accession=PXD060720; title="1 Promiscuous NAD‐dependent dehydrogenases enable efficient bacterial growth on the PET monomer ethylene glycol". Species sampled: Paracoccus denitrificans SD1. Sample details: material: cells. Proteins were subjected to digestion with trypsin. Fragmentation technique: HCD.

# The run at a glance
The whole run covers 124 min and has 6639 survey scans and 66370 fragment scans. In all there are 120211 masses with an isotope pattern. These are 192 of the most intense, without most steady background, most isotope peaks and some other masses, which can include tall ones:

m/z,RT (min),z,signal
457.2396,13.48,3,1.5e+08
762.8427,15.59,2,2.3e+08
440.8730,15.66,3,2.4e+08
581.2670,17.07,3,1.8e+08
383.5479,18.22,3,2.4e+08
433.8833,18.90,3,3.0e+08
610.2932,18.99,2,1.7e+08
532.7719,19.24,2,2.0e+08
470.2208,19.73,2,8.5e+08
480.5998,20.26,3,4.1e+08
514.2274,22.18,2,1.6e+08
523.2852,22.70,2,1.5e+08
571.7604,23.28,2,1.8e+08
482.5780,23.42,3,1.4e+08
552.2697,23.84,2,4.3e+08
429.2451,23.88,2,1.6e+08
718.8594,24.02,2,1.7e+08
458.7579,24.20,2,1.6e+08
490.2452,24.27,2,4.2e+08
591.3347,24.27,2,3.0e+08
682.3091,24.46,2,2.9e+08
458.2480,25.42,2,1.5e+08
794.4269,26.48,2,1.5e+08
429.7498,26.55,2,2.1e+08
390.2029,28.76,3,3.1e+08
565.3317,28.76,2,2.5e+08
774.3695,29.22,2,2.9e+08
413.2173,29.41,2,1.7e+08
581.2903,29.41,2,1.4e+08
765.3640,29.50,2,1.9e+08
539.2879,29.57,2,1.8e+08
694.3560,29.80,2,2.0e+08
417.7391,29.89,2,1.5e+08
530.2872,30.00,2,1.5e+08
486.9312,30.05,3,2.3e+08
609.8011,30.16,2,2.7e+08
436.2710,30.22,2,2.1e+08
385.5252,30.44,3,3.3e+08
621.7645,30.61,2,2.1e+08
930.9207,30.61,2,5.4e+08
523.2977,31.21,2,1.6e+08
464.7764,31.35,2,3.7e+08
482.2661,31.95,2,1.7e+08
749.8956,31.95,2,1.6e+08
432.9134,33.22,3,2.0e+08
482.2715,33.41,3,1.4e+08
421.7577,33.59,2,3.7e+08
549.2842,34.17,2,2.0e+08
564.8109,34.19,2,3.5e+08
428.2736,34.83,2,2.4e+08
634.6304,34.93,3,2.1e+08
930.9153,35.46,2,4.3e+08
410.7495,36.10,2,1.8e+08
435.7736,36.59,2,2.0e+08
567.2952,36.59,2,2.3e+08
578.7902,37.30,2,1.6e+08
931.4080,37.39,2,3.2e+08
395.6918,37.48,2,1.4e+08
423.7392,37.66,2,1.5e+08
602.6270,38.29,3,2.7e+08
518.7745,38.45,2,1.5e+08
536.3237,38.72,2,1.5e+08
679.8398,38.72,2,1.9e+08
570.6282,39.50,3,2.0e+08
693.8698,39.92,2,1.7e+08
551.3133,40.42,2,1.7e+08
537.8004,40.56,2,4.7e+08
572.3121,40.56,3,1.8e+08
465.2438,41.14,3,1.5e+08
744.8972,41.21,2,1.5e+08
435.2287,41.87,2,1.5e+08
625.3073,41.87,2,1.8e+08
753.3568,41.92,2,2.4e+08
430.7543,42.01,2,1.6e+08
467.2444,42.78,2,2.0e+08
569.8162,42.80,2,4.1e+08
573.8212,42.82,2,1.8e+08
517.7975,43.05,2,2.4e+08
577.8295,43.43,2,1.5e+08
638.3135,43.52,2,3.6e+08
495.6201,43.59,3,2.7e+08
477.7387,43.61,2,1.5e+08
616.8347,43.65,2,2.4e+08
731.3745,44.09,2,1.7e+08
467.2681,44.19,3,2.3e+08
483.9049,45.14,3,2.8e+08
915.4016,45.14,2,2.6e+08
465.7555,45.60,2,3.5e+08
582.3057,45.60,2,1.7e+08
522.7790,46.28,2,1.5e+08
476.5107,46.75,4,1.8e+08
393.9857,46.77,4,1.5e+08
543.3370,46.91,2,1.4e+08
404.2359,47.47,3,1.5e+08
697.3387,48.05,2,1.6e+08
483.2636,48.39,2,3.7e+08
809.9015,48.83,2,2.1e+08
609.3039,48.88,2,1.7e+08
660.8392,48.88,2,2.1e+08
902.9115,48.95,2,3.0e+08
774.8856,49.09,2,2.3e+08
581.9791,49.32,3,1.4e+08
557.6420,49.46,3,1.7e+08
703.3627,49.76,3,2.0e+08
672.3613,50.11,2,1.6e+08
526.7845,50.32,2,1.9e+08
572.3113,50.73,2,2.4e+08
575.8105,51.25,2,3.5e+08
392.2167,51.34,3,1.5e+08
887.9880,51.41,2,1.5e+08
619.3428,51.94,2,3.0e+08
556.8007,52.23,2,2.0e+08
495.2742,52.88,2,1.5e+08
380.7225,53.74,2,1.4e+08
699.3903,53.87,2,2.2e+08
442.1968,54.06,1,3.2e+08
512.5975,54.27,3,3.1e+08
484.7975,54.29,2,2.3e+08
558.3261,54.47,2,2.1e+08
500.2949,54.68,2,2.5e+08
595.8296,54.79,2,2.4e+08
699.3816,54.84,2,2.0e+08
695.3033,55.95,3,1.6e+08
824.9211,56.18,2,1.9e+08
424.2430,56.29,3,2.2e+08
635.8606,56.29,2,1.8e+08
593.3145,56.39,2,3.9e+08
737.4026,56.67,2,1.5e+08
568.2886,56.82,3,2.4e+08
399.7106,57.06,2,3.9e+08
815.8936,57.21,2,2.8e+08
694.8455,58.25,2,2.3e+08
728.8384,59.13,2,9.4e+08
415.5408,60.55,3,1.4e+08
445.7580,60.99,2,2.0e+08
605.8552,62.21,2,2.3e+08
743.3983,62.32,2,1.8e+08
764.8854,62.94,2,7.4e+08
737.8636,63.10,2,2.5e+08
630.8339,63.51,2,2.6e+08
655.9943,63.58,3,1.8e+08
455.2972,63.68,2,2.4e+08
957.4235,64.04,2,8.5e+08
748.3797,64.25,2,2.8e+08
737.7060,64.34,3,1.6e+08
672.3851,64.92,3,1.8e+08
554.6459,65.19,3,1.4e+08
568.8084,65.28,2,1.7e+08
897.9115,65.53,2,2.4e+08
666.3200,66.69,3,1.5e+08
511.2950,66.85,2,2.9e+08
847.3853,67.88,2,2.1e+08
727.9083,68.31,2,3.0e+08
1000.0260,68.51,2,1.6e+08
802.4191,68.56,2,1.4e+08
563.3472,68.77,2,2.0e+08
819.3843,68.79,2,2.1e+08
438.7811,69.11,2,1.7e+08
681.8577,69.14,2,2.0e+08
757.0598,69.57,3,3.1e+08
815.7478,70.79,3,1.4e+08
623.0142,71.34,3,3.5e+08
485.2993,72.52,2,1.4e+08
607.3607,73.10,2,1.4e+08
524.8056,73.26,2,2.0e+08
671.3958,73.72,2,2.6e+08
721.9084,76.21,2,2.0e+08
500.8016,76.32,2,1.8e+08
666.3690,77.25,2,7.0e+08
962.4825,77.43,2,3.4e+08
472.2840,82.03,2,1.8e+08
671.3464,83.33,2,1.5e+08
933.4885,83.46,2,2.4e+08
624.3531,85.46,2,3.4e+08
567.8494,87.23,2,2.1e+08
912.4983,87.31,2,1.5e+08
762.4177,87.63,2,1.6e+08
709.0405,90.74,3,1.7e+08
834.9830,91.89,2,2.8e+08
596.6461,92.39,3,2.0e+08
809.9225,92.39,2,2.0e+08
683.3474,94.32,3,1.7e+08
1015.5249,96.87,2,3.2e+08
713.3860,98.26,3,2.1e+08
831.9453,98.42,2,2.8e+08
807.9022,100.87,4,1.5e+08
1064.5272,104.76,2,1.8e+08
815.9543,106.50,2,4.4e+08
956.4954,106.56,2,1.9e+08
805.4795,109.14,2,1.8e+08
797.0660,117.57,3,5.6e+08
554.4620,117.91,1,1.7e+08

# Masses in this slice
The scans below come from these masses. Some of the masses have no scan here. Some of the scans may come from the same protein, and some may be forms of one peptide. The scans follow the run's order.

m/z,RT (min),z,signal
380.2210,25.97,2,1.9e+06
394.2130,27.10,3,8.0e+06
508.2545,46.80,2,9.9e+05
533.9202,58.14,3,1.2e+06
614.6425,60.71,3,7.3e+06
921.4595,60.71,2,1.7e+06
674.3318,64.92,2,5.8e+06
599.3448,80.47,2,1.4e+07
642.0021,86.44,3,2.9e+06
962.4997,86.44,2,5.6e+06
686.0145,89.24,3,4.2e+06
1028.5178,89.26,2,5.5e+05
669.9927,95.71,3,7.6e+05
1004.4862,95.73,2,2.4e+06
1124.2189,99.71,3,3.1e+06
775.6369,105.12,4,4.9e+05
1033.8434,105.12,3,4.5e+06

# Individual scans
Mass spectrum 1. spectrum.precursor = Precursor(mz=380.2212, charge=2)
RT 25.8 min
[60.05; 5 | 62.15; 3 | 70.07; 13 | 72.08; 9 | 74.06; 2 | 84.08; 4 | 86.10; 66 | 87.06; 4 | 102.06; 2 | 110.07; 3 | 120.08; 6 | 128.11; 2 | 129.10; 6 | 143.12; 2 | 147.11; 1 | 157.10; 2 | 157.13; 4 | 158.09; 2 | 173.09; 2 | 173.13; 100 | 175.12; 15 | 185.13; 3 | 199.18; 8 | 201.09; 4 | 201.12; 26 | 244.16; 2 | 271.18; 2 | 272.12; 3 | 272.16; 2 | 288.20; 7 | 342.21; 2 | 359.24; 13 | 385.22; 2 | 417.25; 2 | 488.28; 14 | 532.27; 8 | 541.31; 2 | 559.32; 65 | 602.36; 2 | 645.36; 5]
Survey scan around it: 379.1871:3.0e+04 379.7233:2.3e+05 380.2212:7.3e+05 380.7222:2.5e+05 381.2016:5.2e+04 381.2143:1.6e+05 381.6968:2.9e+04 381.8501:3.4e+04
Likeliest peptide: SLAEAIR - secure, 98%
Source protein: Endonuclease (Pden_2088, A1B3T6)
Peaks accounted for: 175.12 is y1, 288.20 is y2, 359.24 is y3, 488.28 is y4, 559.32 is y5, 201.12 is b2, 272.16 is b3, 158.09 is y1-NH3, 271.18 is y2-NH3, 342.21 is y3-NH3, 541.31 is y5-H2O, 60.05 is a1, 173.13 is a2, 244.16 is a3, 157.13 is internal LA-CO, 173.09 is internal AE-CO, 185.13 is internal LA, 201.09 is internal AE, 272.12 is internal AEA, 86.10 is Imm-L/I, 102.06 is Imm-E

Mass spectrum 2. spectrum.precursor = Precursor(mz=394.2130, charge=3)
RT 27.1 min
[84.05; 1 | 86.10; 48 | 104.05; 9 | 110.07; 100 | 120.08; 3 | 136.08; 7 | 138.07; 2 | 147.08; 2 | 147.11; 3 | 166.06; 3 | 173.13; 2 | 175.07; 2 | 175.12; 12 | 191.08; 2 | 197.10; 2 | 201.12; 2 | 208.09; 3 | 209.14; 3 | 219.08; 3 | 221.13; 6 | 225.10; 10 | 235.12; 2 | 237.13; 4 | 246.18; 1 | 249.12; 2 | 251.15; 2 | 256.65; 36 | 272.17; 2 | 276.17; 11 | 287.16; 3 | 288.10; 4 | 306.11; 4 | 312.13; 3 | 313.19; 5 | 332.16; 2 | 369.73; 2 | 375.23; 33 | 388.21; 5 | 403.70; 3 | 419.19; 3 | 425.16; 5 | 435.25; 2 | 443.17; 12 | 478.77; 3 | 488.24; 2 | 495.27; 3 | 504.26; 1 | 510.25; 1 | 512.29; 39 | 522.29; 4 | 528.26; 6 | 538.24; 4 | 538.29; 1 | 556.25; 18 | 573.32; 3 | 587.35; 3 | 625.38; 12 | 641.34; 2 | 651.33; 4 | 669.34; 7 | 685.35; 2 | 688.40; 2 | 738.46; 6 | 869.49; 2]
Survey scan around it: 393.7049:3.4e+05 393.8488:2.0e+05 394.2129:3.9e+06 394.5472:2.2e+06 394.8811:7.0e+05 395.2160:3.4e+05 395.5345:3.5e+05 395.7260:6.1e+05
Likeliest peptide: HSSMLIHVTR - secure, 99%
Source protein: Endonuclease (Pden_2088, A1B3T6)
Peaks accounted for: 175.12 is y1, 276.17 is y2, 375.23 is y3, 512.29 is y4, 256.65 is y4++, 625.38 is y5, 313.19 is y5++, 738.46 is y6, 369.73 is y6++, 435.25 is y7++, 478.77 is y8++, 522.29 is y9++, 225.10 is b2, 312.13 is b3, 443.17 is b4, 556.25 is b5, 669.34 is b6, 403.70 is b7++, 495.27 is y4-NH3, 425.16 is b4-H2O, 538.24 is b5-H2O, 651.33 is b6-H2O, 197.10 is a2, 528.26 is a5, 641.34 is a6, 388.21 is precursor-H2O+++, 147.08 is internal SS-CO, 173.13 is internal VT-CO, 175.07 is internal SS, 191.08 is internal SM-CO, 201.12 is internal VT, 209.14 is internal HV-CO, 219.08 is internal SM, 237.13 is internal HV, 251.15 is internal IH, 288.10 is internal SSM-H2O, 306.11 is internal SSM, 332.16 is internal SML, 419.19 is internal SSML, 86.10 is Imm-L/I, 104.05 is Imm-M, 110.07 is Imm-H

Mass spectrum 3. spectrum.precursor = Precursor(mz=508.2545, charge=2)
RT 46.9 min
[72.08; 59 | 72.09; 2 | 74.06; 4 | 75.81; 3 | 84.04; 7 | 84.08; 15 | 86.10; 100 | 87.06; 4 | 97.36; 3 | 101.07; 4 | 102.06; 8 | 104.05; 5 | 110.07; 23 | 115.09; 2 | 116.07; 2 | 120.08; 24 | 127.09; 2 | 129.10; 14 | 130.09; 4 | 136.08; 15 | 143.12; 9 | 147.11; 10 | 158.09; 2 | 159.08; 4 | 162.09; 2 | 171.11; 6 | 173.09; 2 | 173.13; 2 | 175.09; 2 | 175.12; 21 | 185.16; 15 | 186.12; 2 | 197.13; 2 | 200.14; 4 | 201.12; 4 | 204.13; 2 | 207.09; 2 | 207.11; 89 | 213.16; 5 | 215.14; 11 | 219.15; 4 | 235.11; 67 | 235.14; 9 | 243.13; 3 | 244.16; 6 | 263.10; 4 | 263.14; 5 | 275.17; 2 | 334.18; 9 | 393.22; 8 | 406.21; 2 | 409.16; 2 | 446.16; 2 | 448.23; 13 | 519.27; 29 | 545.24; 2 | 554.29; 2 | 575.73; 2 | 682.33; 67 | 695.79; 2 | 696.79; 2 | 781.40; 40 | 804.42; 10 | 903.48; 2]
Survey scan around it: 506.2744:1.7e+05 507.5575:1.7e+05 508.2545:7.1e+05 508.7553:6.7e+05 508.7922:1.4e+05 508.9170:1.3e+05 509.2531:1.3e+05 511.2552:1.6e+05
Likeliest peptide: SFVYACAVR - probable, 90%
Source protein: Endonuclease (Pden_2088, A1B3T6)
Peaks accounted for: 175.12 is y1, 448.23 is y4, 519.27 is y5, 682.33 is y6, 781.40 is y7, 235.11 is b2, 334.18 is b3, 158.09 is y1-NH3, 207.11 is a2, 143.12 is internal AV-CO, 171.11 is internal AV, 235.14 is internal VY-CO, 263.14 is internal VY, 409.16 is internal YACA, 72.08 is Imm-V, 120.08 is Imm-F, 136.08 is Imm-Y

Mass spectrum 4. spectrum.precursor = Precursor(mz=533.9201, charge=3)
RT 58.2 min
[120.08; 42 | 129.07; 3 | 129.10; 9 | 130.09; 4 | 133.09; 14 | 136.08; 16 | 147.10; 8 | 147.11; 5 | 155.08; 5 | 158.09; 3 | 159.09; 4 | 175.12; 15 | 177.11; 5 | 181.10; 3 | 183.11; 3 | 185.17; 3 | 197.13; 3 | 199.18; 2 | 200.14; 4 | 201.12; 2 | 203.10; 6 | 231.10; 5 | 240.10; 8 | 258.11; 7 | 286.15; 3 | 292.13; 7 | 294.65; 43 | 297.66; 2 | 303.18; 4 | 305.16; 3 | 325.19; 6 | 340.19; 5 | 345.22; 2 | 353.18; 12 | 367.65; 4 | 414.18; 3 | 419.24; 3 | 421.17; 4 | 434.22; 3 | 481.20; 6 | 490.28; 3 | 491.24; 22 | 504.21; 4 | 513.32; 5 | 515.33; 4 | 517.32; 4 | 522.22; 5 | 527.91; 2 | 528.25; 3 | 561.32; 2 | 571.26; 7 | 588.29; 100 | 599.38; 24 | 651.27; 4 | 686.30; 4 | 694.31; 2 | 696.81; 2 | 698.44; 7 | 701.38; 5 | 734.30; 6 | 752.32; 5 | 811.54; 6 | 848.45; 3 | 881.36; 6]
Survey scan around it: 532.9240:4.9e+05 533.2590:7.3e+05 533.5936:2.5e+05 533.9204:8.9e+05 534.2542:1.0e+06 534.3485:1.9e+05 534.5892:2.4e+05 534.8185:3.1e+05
Likeliest peptide: TEYQETFLPGMQR - secure, 99%
Source protein: Endonuclease (Pden_2088, A1B3T6)
Peaks accounted for: 175.12 is y1, 303.18 is y2, 434.22 is y3, 491.24 is y4, 588.29 is y5, 294.65 is y5++, 701.38 is y6, 848.45 is y7, 231.10 is b2, 522.22 is b4, 651.27 is b5, 752.32 is b6, 158.09 is y1-NH3, 286.15 is y2-NH3, 571.26 is y5-NH3, 504.21 is b4-H2O, 734.30 is b6-H2O, 881.36 is b7-H2O, 203.10 is a2, 527.91 is precursor-H2O+++, 528.25 is precursor-NH3+++, 155.08 is internal PG, 240.10 is internal QE-H2O, 258.11 is internal QE, 292.13 is internal YQ, 414.18 is internal PGMQ, 421.17 is internal EYQ, 120.08 is Imm-F, 136.08 is Imm-Y

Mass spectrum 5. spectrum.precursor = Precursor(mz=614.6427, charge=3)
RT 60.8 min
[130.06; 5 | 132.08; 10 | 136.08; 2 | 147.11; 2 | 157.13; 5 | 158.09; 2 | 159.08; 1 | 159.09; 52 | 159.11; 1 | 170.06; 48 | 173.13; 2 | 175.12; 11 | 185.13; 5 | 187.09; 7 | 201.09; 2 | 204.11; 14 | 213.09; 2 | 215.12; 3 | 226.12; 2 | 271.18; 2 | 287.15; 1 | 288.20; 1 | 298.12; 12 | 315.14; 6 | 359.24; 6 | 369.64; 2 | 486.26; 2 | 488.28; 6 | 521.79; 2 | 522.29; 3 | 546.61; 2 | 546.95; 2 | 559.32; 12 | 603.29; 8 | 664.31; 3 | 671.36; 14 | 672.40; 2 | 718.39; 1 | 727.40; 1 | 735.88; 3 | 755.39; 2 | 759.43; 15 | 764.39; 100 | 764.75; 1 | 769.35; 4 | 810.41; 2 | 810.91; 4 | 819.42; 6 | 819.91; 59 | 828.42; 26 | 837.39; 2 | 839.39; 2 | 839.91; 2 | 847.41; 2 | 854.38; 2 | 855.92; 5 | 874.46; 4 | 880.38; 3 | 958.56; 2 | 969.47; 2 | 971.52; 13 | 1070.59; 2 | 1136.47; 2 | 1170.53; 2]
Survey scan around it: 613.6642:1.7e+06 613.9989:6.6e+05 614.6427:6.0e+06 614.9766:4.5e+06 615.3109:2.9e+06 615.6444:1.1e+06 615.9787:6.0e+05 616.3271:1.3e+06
Compared with scan 1, the neutral mass is about 1082.48 Da heavier. Recurring here: scan 1's y1, y2, y3, y4 and y5.
Likeliest peptide: WQGEDRVPDSLAEAIR - secure, 99%
Source protein: Endonuclease (Pden_2088, A1B3T6)
Peaks accounted for: 175.12 is y1, 288.20 is y2, 359.24 is y3, 488.28 is y4, 559.32 is y5, 759.43 is y7, 874.46 is y8, 971.52 is y9, 486.26 is y9++, 1070.59 is y10, 671.36 is y12++, 735.88 is y13++, 764.39 is y14++, 828.42 is y15++, 315.14 is b2, 158.09 is y1-NH3, 271.18 is y2-NH3, 755.39 is y14-H2O++, 819.42 is y15-H2O++, 819.91 is y15-NH3++, 298.12 is b2-NH3, 854.38 is b7-NH3, 769.35 is b14-NH3++, 287.15 is a2, 157.13 is internal LA-CO, 185.13 is internal LA, 201.09 is internal AE, 213.09 is internal PD, 159.09 is Imm-W

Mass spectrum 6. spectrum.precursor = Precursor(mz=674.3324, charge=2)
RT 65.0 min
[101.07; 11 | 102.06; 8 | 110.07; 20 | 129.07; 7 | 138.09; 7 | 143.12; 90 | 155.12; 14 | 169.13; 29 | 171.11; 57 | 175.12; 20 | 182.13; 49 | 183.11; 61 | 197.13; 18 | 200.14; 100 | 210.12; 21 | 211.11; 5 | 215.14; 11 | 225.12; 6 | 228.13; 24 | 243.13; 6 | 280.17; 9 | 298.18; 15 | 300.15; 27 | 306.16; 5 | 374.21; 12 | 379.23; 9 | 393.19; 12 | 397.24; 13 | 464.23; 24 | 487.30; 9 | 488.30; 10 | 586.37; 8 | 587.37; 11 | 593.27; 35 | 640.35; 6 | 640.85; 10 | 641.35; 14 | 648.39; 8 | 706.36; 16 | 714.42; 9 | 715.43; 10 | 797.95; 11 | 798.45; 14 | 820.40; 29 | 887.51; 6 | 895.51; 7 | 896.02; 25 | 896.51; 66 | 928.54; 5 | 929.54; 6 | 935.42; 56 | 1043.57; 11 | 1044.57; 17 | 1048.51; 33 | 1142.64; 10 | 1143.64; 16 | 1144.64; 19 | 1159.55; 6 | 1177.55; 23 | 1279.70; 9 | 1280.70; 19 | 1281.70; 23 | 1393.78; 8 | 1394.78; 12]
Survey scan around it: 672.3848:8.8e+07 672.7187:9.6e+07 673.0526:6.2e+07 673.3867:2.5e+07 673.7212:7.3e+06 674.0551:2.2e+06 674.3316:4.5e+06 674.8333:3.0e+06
Likeliest peptide: GIELDNLEASMR - secure, 99%
Source protein: Endonuclease (Pden_2088, A1B3T6)
Peaks accounted for: 175.12 is y1, 306.16 is y2, 393.19 is y3, 464.23 is y4, 593.27 is y5, 706.36 is y6, 820.40 is y7, 935.42 is y8, 1048.51 is y9, 1177.55 is y10, 171.11 is b2, 300.15 is b3, 1159.55 is y10-H2O, 143.12 is a2, 102.06 is Imm-E

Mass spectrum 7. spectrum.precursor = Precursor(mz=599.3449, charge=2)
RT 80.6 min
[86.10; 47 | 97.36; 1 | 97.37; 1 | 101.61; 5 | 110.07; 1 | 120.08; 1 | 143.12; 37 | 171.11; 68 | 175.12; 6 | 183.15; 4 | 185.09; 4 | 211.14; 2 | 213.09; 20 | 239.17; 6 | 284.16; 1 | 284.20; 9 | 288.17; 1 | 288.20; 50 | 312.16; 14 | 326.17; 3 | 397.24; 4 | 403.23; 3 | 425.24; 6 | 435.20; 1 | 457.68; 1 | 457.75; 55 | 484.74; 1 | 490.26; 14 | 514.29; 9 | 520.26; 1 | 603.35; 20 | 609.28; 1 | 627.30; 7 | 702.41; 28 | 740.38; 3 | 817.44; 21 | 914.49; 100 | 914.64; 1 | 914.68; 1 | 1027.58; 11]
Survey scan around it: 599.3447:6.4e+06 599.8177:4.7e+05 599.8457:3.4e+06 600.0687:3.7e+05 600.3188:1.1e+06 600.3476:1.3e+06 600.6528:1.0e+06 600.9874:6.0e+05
Likeliest peptide: AVLPDVLSDIR - secure, 99%
Source protein: Endonuclease (Pden_2088, A1B3T6)
Peaks accounted for: 175.12 is y1, 288.20 is y2, 403.23 is y3, 490.26 is y4, 603.35 is y5, 702.41 is y6, 817.44 is y7, 914.49 is y8, 457.75 is y8++, 1027.58 is y9, 514.29 is y9++, 171.11 is b2, 284.20 is b3, 143.12 is a2, 183.15 is internal LP-CO, 185.09 is internal PD-CO, 211.14 is internal LP, 213.09 is internal PD, 312.16 is internal PDV, 326.17 is internal LPD, 425.24 is internal VLPD, 627.30 is internal PDVLSD, 86.10 is Imm-L/I

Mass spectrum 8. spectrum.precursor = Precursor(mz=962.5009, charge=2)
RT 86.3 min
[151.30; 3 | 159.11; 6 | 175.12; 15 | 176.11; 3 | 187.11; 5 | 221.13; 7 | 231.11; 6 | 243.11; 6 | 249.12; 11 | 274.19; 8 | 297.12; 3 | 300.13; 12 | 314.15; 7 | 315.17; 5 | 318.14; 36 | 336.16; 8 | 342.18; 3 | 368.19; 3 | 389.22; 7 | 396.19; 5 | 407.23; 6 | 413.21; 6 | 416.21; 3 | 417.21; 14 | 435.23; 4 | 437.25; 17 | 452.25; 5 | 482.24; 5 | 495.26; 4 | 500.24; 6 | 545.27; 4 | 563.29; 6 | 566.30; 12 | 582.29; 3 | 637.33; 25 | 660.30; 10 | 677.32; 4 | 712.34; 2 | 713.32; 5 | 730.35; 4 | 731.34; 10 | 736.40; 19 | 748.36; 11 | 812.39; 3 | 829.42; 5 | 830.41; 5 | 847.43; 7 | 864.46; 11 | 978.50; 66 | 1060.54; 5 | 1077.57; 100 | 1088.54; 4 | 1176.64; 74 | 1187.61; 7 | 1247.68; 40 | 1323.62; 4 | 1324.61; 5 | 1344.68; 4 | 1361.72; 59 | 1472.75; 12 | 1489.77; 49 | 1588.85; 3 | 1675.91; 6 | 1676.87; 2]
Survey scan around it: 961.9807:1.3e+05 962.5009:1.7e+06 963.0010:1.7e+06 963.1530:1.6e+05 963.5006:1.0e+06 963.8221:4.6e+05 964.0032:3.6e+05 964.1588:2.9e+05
Likeliest peptide: FTSVQNAVVNQVAEYVR - secure, 99%
Source protein: Endonuclease (Pden_2088, A1B3T6)
Peaks accounted for: 175.12 is y1, 274.19 is y2, 437.25 is y3, 566.30 is y4, 637.33 is y5, 736.40 is y6, 864.46 is y7, 978.50 is y8, 1077.57 is y9, 1176.64 is y10, 1247.68 is y11, 1361.72 is y12, 1489.77 is y13, 1588.85 is y14, 249.12 is b2, 336.16 is b3, 435.23 is b4, 563.29 is b5, 677.32 is b6, 748.36 is b7, 847.43 is b8, 1060.54 is b10, 1344.68 is y12-NH3, 1472.75 is y13-NH3, 231.11 is b2-H2O, 318.14 is b3-H2O, 417.21 is b4-H2O, 545.27 is b5-H2O, 660.30 is b6-NH3, 730.35 is b7-H2O, 731.34 is b7-NH3, 829.42 is b8-H2O, 830.41 is b8-NH3, 221.13 is a2, 407.23 is a4, 159.11 is internal SV-CO, 187.11 is internal SV, 243.11 is internal QN, 314.15 is internal QNA, 315.17 is internal SVQ, 342.18 is internal VQN, 413.21 is internal VQNA, 416.21 is internal TSVQ

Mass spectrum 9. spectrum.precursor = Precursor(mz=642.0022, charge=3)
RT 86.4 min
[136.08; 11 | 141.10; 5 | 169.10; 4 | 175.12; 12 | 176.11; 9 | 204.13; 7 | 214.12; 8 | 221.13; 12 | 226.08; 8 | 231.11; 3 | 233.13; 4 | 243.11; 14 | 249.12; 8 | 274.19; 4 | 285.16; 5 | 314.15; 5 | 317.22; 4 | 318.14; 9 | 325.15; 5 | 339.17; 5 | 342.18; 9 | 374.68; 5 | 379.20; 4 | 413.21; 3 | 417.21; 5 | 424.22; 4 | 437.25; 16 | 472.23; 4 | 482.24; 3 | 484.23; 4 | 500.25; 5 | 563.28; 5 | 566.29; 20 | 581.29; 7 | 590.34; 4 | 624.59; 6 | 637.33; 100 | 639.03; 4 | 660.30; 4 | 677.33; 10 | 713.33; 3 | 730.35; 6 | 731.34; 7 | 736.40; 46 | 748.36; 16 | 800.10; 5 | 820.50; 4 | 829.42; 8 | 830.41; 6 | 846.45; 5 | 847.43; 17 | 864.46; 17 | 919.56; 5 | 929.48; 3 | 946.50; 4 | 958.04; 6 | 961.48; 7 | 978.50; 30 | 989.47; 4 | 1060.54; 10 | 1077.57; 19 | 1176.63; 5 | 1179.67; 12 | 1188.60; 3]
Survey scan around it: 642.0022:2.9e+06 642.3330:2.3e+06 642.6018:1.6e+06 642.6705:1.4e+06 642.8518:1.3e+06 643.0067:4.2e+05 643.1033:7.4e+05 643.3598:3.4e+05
The same neutral mass as scan 8, at another charge and at about the same time. The peaks in common include that scan's y3, y4, y5, y6, y7, y8, y9 and y10.
Likeliest peptide: FTSVQNAVVNQVAEYVR - secure, 99%
Source protein: Endonuclease (Pden_2088, A1B3T6)
Peaks accounted for: 175.12 is y1, 274.19 is y2, 437.25 is y3, 566.29 is y4, 637.33 is y5, 736.40 is y6, 864.46 is y7, 978.50 is y8, 1077.57 is y9, 1176.63 is y10, 249.12 is b2, 563.28 is b5, 677.33 is b6, 748.36 is b7, 847.43 is b8, 946.50 is b9, 1060.54 is b10, 1188.60 is b11, 846.45 is y7-H2O, 424.22 is y7-NH3++, 961.48 is y8-NH3, 231.11 is b2-H2O, 318.14 is b3-H2O, 417.21 is b4-H2O, 660.30 is b6-NH3, 730.35 is b7-H2O, 829.42 is b8-H2O, 830.41 is b8-NH3, 929.48 is b9-NH3, 221.13 is a2, 214.12 is internal VN, 243.11 is internal QN, 285.16 is internal NAV, 314.15 is internal QNA, 342.18 is internal VQN, 413.21 is internal VQNA, 136.08 is Imm-Y

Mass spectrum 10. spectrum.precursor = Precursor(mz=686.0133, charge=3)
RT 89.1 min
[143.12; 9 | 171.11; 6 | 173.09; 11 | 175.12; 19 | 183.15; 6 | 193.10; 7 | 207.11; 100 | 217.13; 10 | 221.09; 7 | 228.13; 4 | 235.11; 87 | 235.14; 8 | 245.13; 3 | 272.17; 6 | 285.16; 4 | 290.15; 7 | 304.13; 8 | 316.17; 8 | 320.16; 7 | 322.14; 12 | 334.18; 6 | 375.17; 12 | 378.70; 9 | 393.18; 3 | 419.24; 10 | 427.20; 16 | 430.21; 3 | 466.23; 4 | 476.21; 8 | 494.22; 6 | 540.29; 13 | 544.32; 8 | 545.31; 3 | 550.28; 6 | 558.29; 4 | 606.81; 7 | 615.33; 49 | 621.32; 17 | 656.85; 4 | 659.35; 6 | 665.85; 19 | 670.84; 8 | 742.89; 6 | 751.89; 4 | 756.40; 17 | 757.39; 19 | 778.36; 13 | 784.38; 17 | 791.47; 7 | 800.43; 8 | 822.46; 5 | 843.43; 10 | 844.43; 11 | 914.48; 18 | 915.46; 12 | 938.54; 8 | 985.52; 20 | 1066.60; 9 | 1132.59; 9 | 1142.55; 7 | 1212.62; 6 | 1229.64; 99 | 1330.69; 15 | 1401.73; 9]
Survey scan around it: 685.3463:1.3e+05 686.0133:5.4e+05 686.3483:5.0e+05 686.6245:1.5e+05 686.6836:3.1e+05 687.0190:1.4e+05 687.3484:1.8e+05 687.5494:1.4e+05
Likeliest peptide: AYVGYTATPFANIFIHDR - secure, 99%
Source protein: Endonuclease (Pden_2088, A1B3T6)
Peaks accounted for: 175.12 is y1, 290.15 is y2, 427.20 is y3, 540.29 is y4, 914.48 is y7, 985.52 is y8, 1132.59 is y9, 1229.64 is y10, 615.33 is y10++, 1330.69 is y11, 665.85 is y11++, 1401.73 is y12, 751.89 is y13++, 235.11 is b2, 334.18 is b3, 1142.55 is b11, 558.29 is y9-NH3++, 1212.62 is y10-NH3, 606.81 is y10-NH3++, 656.85 is y11-H2O++, 742.89 is y13-H2O++, 316.17 is b3-H2O, 207.11 is a2, 173.09 is internal TA, 193.10 is internal GY-CO, 217.13 is internal PF-CO, 221.09 is internal GY, 228.13 is internal NI, 245.13 is internal PF, 304.13 is internal GYT-H2O, 320.16 is internal YVG, 322.14 is internal GYT, 393.18 is internal GYTA, 430.21 is internal PFAN

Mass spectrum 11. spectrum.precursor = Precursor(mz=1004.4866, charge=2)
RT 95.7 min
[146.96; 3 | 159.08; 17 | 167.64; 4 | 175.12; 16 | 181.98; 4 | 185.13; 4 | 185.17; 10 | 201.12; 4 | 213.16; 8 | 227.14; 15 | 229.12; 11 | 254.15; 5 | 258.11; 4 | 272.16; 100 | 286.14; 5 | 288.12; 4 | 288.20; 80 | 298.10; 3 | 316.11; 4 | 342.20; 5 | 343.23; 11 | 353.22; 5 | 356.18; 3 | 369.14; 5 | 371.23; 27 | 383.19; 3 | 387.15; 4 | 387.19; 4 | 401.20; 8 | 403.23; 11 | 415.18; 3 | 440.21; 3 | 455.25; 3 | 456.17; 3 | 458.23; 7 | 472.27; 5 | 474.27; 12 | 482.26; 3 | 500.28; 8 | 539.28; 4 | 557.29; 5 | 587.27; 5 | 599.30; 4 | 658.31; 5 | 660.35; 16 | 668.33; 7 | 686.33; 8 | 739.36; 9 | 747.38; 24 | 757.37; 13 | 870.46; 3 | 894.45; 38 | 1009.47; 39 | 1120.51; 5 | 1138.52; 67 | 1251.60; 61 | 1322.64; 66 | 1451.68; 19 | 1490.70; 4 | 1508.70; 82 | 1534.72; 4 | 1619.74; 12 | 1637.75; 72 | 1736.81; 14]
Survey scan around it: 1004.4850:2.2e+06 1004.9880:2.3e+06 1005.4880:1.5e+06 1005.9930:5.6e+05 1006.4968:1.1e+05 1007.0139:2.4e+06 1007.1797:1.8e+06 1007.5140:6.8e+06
Likeliest peptide: SALVEGEALEDFSWADIR - secure, 99%
Source protein: Endonuclease (Pden_2088, A1B3T6)
Peaks accounted for: 175.12 is y1, 288.20 is y2, 403.23 is y3, 474.27 is y4, 660.35 is y5, 747.38 is y6, 894.45 is y7, 1009.47 is y8, 1138.52 is y9, 1251.60 is y10, 1322.64 is y11, 1451.68 is y12, 1508.70 is y13, 1637.75 is y14, 1736.81 is y15, 159.08 is b2, 272.16 is b3, 371.23 is b4, 557.29 is b6, 686.33 is b7, 757.37 is b8, 870.46 is b9, 1120.51 is y9-H2O, 1490.70 is y13-H2O, 1619.74 is y14-H2O, 254.15 is b3-H2O, 353.22 is b4-H2O, 482.26 is b5-H2O, 539.28 is b6-H2O, 668.33 is b7-H2O, 739.36 is b8-H2O, 343.23 is a4, 185.13 is internal AL, 185.17 is internal LV-CO, 201.12 is internal VE-CO, 213.16 is internal LV, 229.12 is internal VE, 258.11 is internal GEA, 286.14 is internal VEG, 298.10 is internal EGE-H2O, 316.11 is internal EGE, 342.20 is internal LVE, 387.15 is internal EGEA, 415.18 is internal VEGE

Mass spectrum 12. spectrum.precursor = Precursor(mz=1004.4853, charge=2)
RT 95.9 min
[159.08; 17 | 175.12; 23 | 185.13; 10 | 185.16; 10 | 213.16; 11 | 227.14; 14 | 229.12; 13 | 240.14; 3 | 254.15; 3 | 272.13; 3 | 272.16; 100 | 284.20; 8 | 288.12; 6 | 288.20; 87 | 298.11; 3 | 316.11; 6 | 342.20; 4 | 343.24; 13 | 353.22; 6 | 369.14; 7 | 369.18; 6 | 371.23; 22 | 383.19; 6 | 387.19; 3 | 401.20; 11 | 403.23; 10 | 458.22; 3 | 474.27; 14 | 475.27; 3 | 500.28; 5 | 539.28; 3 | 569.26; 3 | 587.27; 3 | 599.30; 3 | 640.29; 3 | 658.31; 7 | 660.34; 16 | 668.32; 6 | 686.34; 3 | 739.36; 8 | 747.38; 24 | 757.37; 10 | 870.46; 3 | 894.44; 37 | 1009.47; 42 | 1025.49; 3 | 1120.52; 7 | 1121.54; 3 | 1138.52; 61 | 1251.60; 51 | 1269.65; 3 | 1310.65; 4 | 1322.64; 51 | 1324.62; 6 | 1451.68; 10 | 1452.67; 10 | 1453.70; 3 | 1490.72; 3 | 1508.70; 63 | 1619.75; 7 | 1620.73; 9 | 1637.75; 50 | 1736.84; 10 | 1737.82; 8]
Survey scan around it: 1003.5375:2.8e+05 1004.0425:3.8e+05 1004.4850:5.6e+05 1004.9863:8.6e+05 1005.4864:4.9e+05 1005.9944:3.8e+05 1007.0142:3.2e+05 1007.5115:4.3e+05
Same precursor as scan 11 and at about the same time. Shared peaks include scan 11's y7, y8, y9, y10, y11, y12, y13 and y14.
Likeliest peptide: SALVEGEALEDFSWADIR - secure, 99%
Source protein: Endonuclease (Pden_2088, A1B3T6)
Peaks accounted for: 175.12 is y1, 288.20 is y2, 403.23 is y3, 474.27 is y4, 660.34 is y5, 747.38 is y6, 894.44 is y7, 1009.47 is y8, 1138.52 is y9, 1251.60 is y10, 1322.64 is y11, 1451.68 is y12, 1508.70 is y13, 1637.75 is y14, 159.08 is b2, 272.16 is b3, 371.23 is b4, 686.34 is b7, 757.37 is b8, 870.46 is b9, 1619.75 is y14-H2O, 254.15 is b3-H2O, 353.22 is b4-H2O, 539.28 is b6-H2O, 668.32 is b7-H2O, 739.36 is b8-H2O, 343.24 is a4, 185.13 is internal AL, 185.16 is internal LV-CO, 213.16 is internal LV, 229.12 is internal VE, 284.20 is internal ALV, 298.11 is internal EGE-H2O, 316.11 is internal EGE, 342.20 is internal LVE, 1452.67 is y12 isotope

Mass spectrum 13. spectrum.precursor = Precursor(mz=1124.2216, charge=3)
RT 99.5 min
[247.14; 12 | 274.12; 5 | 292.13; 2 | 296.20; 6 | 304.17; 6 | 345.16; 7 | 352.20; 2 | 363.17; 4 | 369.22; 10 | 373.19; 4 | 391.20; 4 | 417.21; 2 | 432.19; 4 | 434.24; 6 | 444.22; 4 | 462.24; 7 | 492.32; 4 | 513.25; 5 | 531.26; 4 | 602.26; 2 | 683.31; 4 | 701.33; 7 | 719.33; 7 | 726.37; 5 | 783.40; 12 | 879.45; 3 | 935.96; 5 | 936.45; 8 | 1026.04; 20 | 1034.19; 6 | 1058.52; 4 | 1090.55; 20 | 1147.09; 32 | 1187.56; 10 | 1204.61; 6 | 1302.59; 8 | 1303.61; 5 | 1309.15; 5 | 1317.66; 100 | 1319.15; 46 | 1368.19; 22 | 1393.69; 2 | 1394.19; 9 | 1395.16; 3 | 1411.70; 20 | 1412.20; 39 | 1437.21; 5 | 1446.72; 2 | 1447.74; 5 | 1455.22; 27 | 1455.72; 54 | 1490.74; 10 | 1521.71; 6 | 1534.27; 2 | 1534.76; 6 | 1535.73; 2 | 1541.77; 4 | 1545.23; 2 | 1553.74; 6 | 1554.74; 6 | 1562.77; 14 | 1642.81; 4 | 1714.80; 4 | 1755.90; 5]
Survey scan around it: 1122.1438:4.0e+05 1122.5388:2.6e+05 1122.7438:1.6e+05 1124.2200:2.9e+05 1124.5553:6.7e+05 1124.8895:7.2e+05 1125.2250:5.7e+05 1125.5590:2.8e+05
Likeliest peptide: VFGSASSTPEDLPLVRPLSDDEFQPWMPPR - secure, 99%
Source protein: Endonuclease (Pden_2088, A1B3T6)
Peaks accounted for: 369.22 is y3, 783.40 is y6, 1058.52 is y8, 1187.56 is y9, 1302.59 is y10, 1714.80 is y14, 935.96 is y15++, 1090.55 is y18++, 1147.09 is y19++, 1204.61 is y20++, 1317.66 is y22++, 1368.19 is y23++, 1411.70 is y24++, 1455.22 is y25++, 1490.74 is y26++, 1534.27 is y27++, 1562.77 is y28++, 247.14 is b2, 304.17 is b3, 391.20 is b4, 462.24 is b5, 352.20 is y3-NH3, 1309.15 is y22-NH3++, 1446.72 is y25-NH3++, 1553.74 is y28-H2O++, 373.19 is b4-H2O, 444.22 is b5-H2O, 531.26 is b6-H2O, 719.33 is b8-H2O, 1026.04 is b20-H2O++, 434.24 is a5, 274.12 is internal FGS-H2O, 292.13 is internal FGS, 363.17 is internal FGSA, 1412.20 is y24++ isotope, 1455.72 is y25++ isotope

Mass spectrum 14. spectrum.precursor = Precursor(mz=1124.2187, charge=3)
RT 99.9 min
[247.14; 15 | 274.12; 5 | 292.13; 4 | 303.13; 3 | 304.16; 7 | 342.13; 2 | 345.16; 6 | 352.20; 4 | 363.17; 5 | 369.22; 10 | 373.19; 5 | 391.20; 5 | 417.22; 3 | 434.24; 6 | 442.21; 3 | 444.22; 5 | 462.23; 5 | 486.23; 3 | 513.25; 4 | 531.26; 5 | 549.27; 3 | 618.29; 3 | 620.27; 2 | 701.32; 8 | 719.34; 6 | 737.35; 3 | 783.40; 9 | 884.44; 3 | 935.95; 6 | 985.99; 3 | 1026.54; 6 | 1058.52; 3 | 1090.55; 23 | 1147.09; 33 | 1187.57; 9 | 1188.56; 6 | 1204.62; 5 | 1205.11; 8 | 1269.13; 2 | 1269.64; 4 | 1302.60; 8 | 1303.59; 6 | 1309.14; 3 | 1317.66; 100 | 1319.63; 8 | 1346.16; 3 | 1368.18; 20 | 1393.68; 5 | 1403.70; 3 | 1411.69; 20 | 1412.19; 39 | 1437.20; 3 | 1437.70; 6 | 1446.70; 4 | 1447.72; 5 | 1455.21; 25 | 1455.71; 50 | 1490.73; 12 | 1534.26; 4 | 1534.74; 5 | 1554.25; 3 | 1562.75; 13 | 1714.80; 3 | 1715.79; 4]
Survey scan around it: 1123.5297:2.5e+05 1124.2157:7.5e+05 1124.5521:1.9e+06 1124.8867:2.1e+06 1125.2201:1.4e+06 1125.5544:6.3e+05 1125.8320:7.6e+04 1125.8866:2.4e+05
Same precursor as scan 13 and at about the same time. Shared peaks include scan 13's y19++, y22++, y23++, y24++, y25++, y26++, y27++ and y28++.
Likeliest peptide: VFGSASSTPEDLPLVRPLSDDEFQPWMPPR - secure, 99%
Source protein: Endonuclease (Pden_2088, A1B3T6)
Peaks accounted for: 369.22 is y3, 783.40 is y6, 1058.52 is y8, 1187.57 is y9, 1302.60 is y10, 1714.80 is y14, 935.95 is y15++, 1090.55 is y18++, 1147.09 is y19++, 1269.13 is y21++, 1317.66 is y22++, 1368.18 is y23++, 1411.69 is y24++, 1455.21 is y25++, 1490.73 is y26++, 1534.26 is y27++, 1562.75 is y28++, 247.14 is b2, 304.16 is b3, 391.20 is b4, 462.23 is b5, 549.27 is b6, 737.35 is b8, 352.20 is y3-NH3, 1309.14 is y22-NH3++, 1446.70 is y25-NH3++, 1554.25 is y28-NH3++, 373.19 is b4-H2O, 444.22 is b5-H2O, 531.26 is b6-H2O, 618.29 is b7-H2O, 719.34 is b8-H2O, 434.24 is a5, 274.12 is internal FGS-H2O, 292.13 is internal FGS, 303.13 is internal GSAS, 342.13 is internal PED, 363.17 is internal FGSA, 1269.64 is y21++ isotope, 1412.19 is y24++ isotope, 1455.71 is y25++ isotope

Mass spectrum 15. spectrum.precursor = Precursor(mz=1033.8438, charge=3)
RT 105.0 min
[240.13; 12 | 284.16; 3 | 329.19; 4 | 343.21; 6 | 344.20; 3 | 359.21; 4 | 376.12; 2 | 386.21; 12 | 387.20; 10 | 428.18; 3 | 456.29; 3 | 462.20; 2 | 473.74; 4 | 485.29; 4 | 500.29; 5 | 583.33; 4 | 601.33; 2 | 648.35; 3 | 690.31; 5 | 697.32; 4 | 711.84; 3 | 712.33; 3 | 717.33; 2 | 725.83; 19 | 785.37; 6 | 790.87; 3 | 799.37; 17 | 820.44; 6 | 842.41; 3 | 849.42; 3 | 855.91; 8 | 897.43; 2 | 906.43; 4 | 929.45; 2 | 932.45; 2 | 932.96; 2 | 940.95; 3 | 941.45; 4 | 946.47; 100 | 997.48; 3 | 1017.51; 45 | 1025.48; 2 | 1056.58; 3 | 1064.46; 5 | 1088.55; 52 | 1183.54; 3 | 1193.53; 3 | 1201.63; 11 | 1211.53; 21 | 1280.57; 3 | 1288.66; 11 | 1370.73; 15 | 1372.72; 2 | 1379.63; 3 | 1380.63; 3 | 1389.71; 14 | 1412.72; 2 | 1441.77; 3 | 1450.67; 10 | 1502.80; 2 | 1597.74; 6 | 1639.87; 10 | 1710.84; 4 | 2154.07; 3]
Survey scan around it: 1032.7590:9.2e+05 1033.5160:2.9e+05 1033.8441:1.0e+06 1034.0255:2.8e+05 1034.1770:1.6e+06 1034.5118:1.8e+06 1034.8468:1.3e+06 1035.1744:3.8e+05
Likeliest peptide: GETQEHGPDLFPAAFITSLAAPSNYVGPGR - secure, 99%
Source protein: Endonuclease (Pden_2088, A1B3T6)
Peaks accounted for: 329.19 is y3, 386.21 is y4, 485.29 is y5, 648.35 is y6, 849.42 is y8, 946.47 is y9, 473.74 is y9++, 1017.51 is y10, 1088.55 is y11, 1201.63 is y12, 1288.66 is y13, 1389.71 is y14, 1502.80 is y15, 1064.46 is b10, 1211.53 is b11, 1379.63 is b13, 690.31 is b13++, 1450.67 is b14, 725.83 is b14++, 1597.74 is b15, 799.37 is b15++, 855.91 is b16++, 906.43 is b17++, 2154.07 is b21, 929.45 is y9-NH3, 1193.53 is b11-H2O, 897.43 is b17-H2O++, 940.95 is b18-H2O++, 997.48 is b19-H2O++, 1183.54 is a11, 240.13 is internal PAA, 387.20 is internal FPAA, 462.20 is internal PSNY, 500.29 is internal PAAFI, 601.33 is internal PAAFIT, 941.45 is b18-H2O++ isotope, 1380.63 is b13 isotope

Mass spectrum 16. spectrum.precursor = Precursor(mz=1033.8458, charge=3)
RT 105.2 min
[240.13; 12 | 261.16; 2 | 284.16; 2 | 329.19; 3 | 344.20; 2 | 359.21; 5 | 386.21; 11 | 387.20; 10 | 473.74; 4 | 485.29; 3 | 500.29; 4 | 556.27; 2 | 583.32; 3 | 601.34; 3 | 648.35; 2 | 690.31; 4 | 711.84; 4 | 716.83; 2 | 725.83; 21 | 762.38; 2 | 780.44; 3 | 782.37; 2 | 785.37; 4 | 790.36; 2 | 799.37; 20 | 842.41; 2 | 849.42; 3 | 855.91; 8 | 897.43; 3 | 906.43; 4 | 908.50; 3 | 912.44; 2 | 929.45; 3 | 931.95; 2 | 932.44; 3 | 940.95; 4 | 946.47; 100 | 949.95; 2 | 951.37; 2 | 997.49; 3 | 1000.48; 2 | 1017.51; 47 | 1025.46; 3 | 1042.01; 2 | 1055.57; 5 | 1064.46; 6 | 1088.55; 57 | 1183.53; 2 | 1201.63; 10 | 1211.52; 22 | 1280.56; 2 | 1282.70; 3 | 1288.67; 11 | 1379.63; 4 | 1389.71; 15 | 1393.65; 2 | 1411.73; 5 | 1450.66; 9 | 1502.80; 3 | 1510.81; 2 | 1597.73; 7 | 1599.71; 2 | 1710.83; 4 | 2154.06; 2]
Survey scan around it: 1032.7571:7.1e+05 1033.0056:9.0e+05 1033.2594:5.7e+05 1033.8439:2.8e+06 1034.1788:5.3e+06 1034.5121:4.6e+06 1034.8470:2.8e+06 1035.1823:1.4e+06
The same precursor as scan 15 and at about the same time. The peaks in common include that scan's y9, y9++, y10, y11, y12, y13, y14 and y15.
Likeliest peptide: GETQEHGPDLFPAAFITSLAAPSNYVGPGR - secure, 99%
Source protein: Endonuclease (Pden_2088, A1B3T6)
Peaks accounted for: 329.19 is y3, 386.21 is y4, 485.29 is y5, 648.35 is y6, 849.42 is y8, 946.47 is y9, 473.74 is y9++, 1017.51 is y10, 1088.55 is y11, 1201.63 is y12, 1288.67 is y13, 1389.71 is y14, 1502.80 is y15, 1064.46 is b10, 1379.63 is b13, 690.31 is b13++, 1450.66 is b14, 725.83 is b14++, 1597.73 is b15, 799.37 is b15++, 1710.83 is b16, 855.91 is b16++, 906.43 is b17++, 949.95 is b18++, 1042.01 is b20++, 2154.06 is b21, 929.45 is y9-NH3, 1000.48 is y10-NH3, 716.83 is b14-H2O++, 790.36 is b15-H2O++, 897.43 is b17-H2O++, 940.95 is b18-H2O++, 997.49 is b19-H2O++, 240.13 is internal PAA, 261.16 is internal LF, 387.20 is internal FPAA, 500.29 is internal PAAFI, 601.34 is internal PAAFIT

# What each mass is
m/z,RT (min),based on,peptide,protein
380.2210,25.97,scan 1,SLAEAIR,Endonuclease (A1B3T6)
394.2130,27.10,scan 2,HSSMLIHVTR,Endonuclease (A1B3T6)
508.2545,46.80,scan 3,SFVYACAVR,Endonuclease (A1B3T6)
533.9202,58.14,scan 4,TEYQETFLPGMQR,Endonuclease (A1B3T6)
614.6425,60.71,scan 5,WQGEDRVPDSLAEAIR,Endonuclease (A1B3T6)
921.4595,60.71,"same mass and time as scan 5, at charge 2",WQGEDRVPDSLAEAIR,Endonuclease (A1B3T6)
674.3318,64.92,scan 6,GIELDNLEASMR,Endonuclease (A1B3T6)
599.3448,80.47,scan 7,AVLPDVLSDIR,Endonuclease (A1B3T6)
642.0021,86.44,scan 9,FTSVQNAVVNQVAEYVR,Endonuclease (A1B3T6)
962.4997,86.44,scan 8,FTSVQNAVVNQVAEYVR,Endonuclease (A1B3T6)
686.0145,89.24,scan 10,AYVGYTATPFANIFIHDR,Endonuclease (A1B3T6)
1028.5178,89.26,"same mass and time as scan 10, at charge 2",AYVGYTATPFANIFIHDR,Endonuclease (A1B3T6)
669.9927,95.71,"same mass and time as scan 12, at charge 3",SALVEGEALEDFSWADIR,Endonuclease (A1B3T6)
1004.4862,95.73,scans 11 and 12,SALVEGEALEDFSWADIR,Endonuclease (A1B3T6)
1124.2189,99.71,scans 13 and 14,VFGSASSTPEDLPLVRPLSDDEFQPWMPPR,Endonuclease (A1B3T6)
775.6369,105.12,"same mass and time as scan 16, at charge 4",GETQEHGPDLFPAAFITSLAAPSNYVGPGR,Endonuclease (A1B3T6)
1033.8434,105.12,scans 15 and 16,GETQEHGPDLFPAAFITSLAAPSNYVGPGR,Endonuclease (A1B3T6)

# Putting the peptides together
- Scans 1, 2, 3, 4, 5, 6, 7, 8, 9, 10, 11, 12, 13, 14, 15 and 16: 12 peptides of Endonuclease (Pden_2088, A1B3T6). These scans cover residues 338-415, 424-448, 457-483, 492-516 and 519-547 of its 955 residues.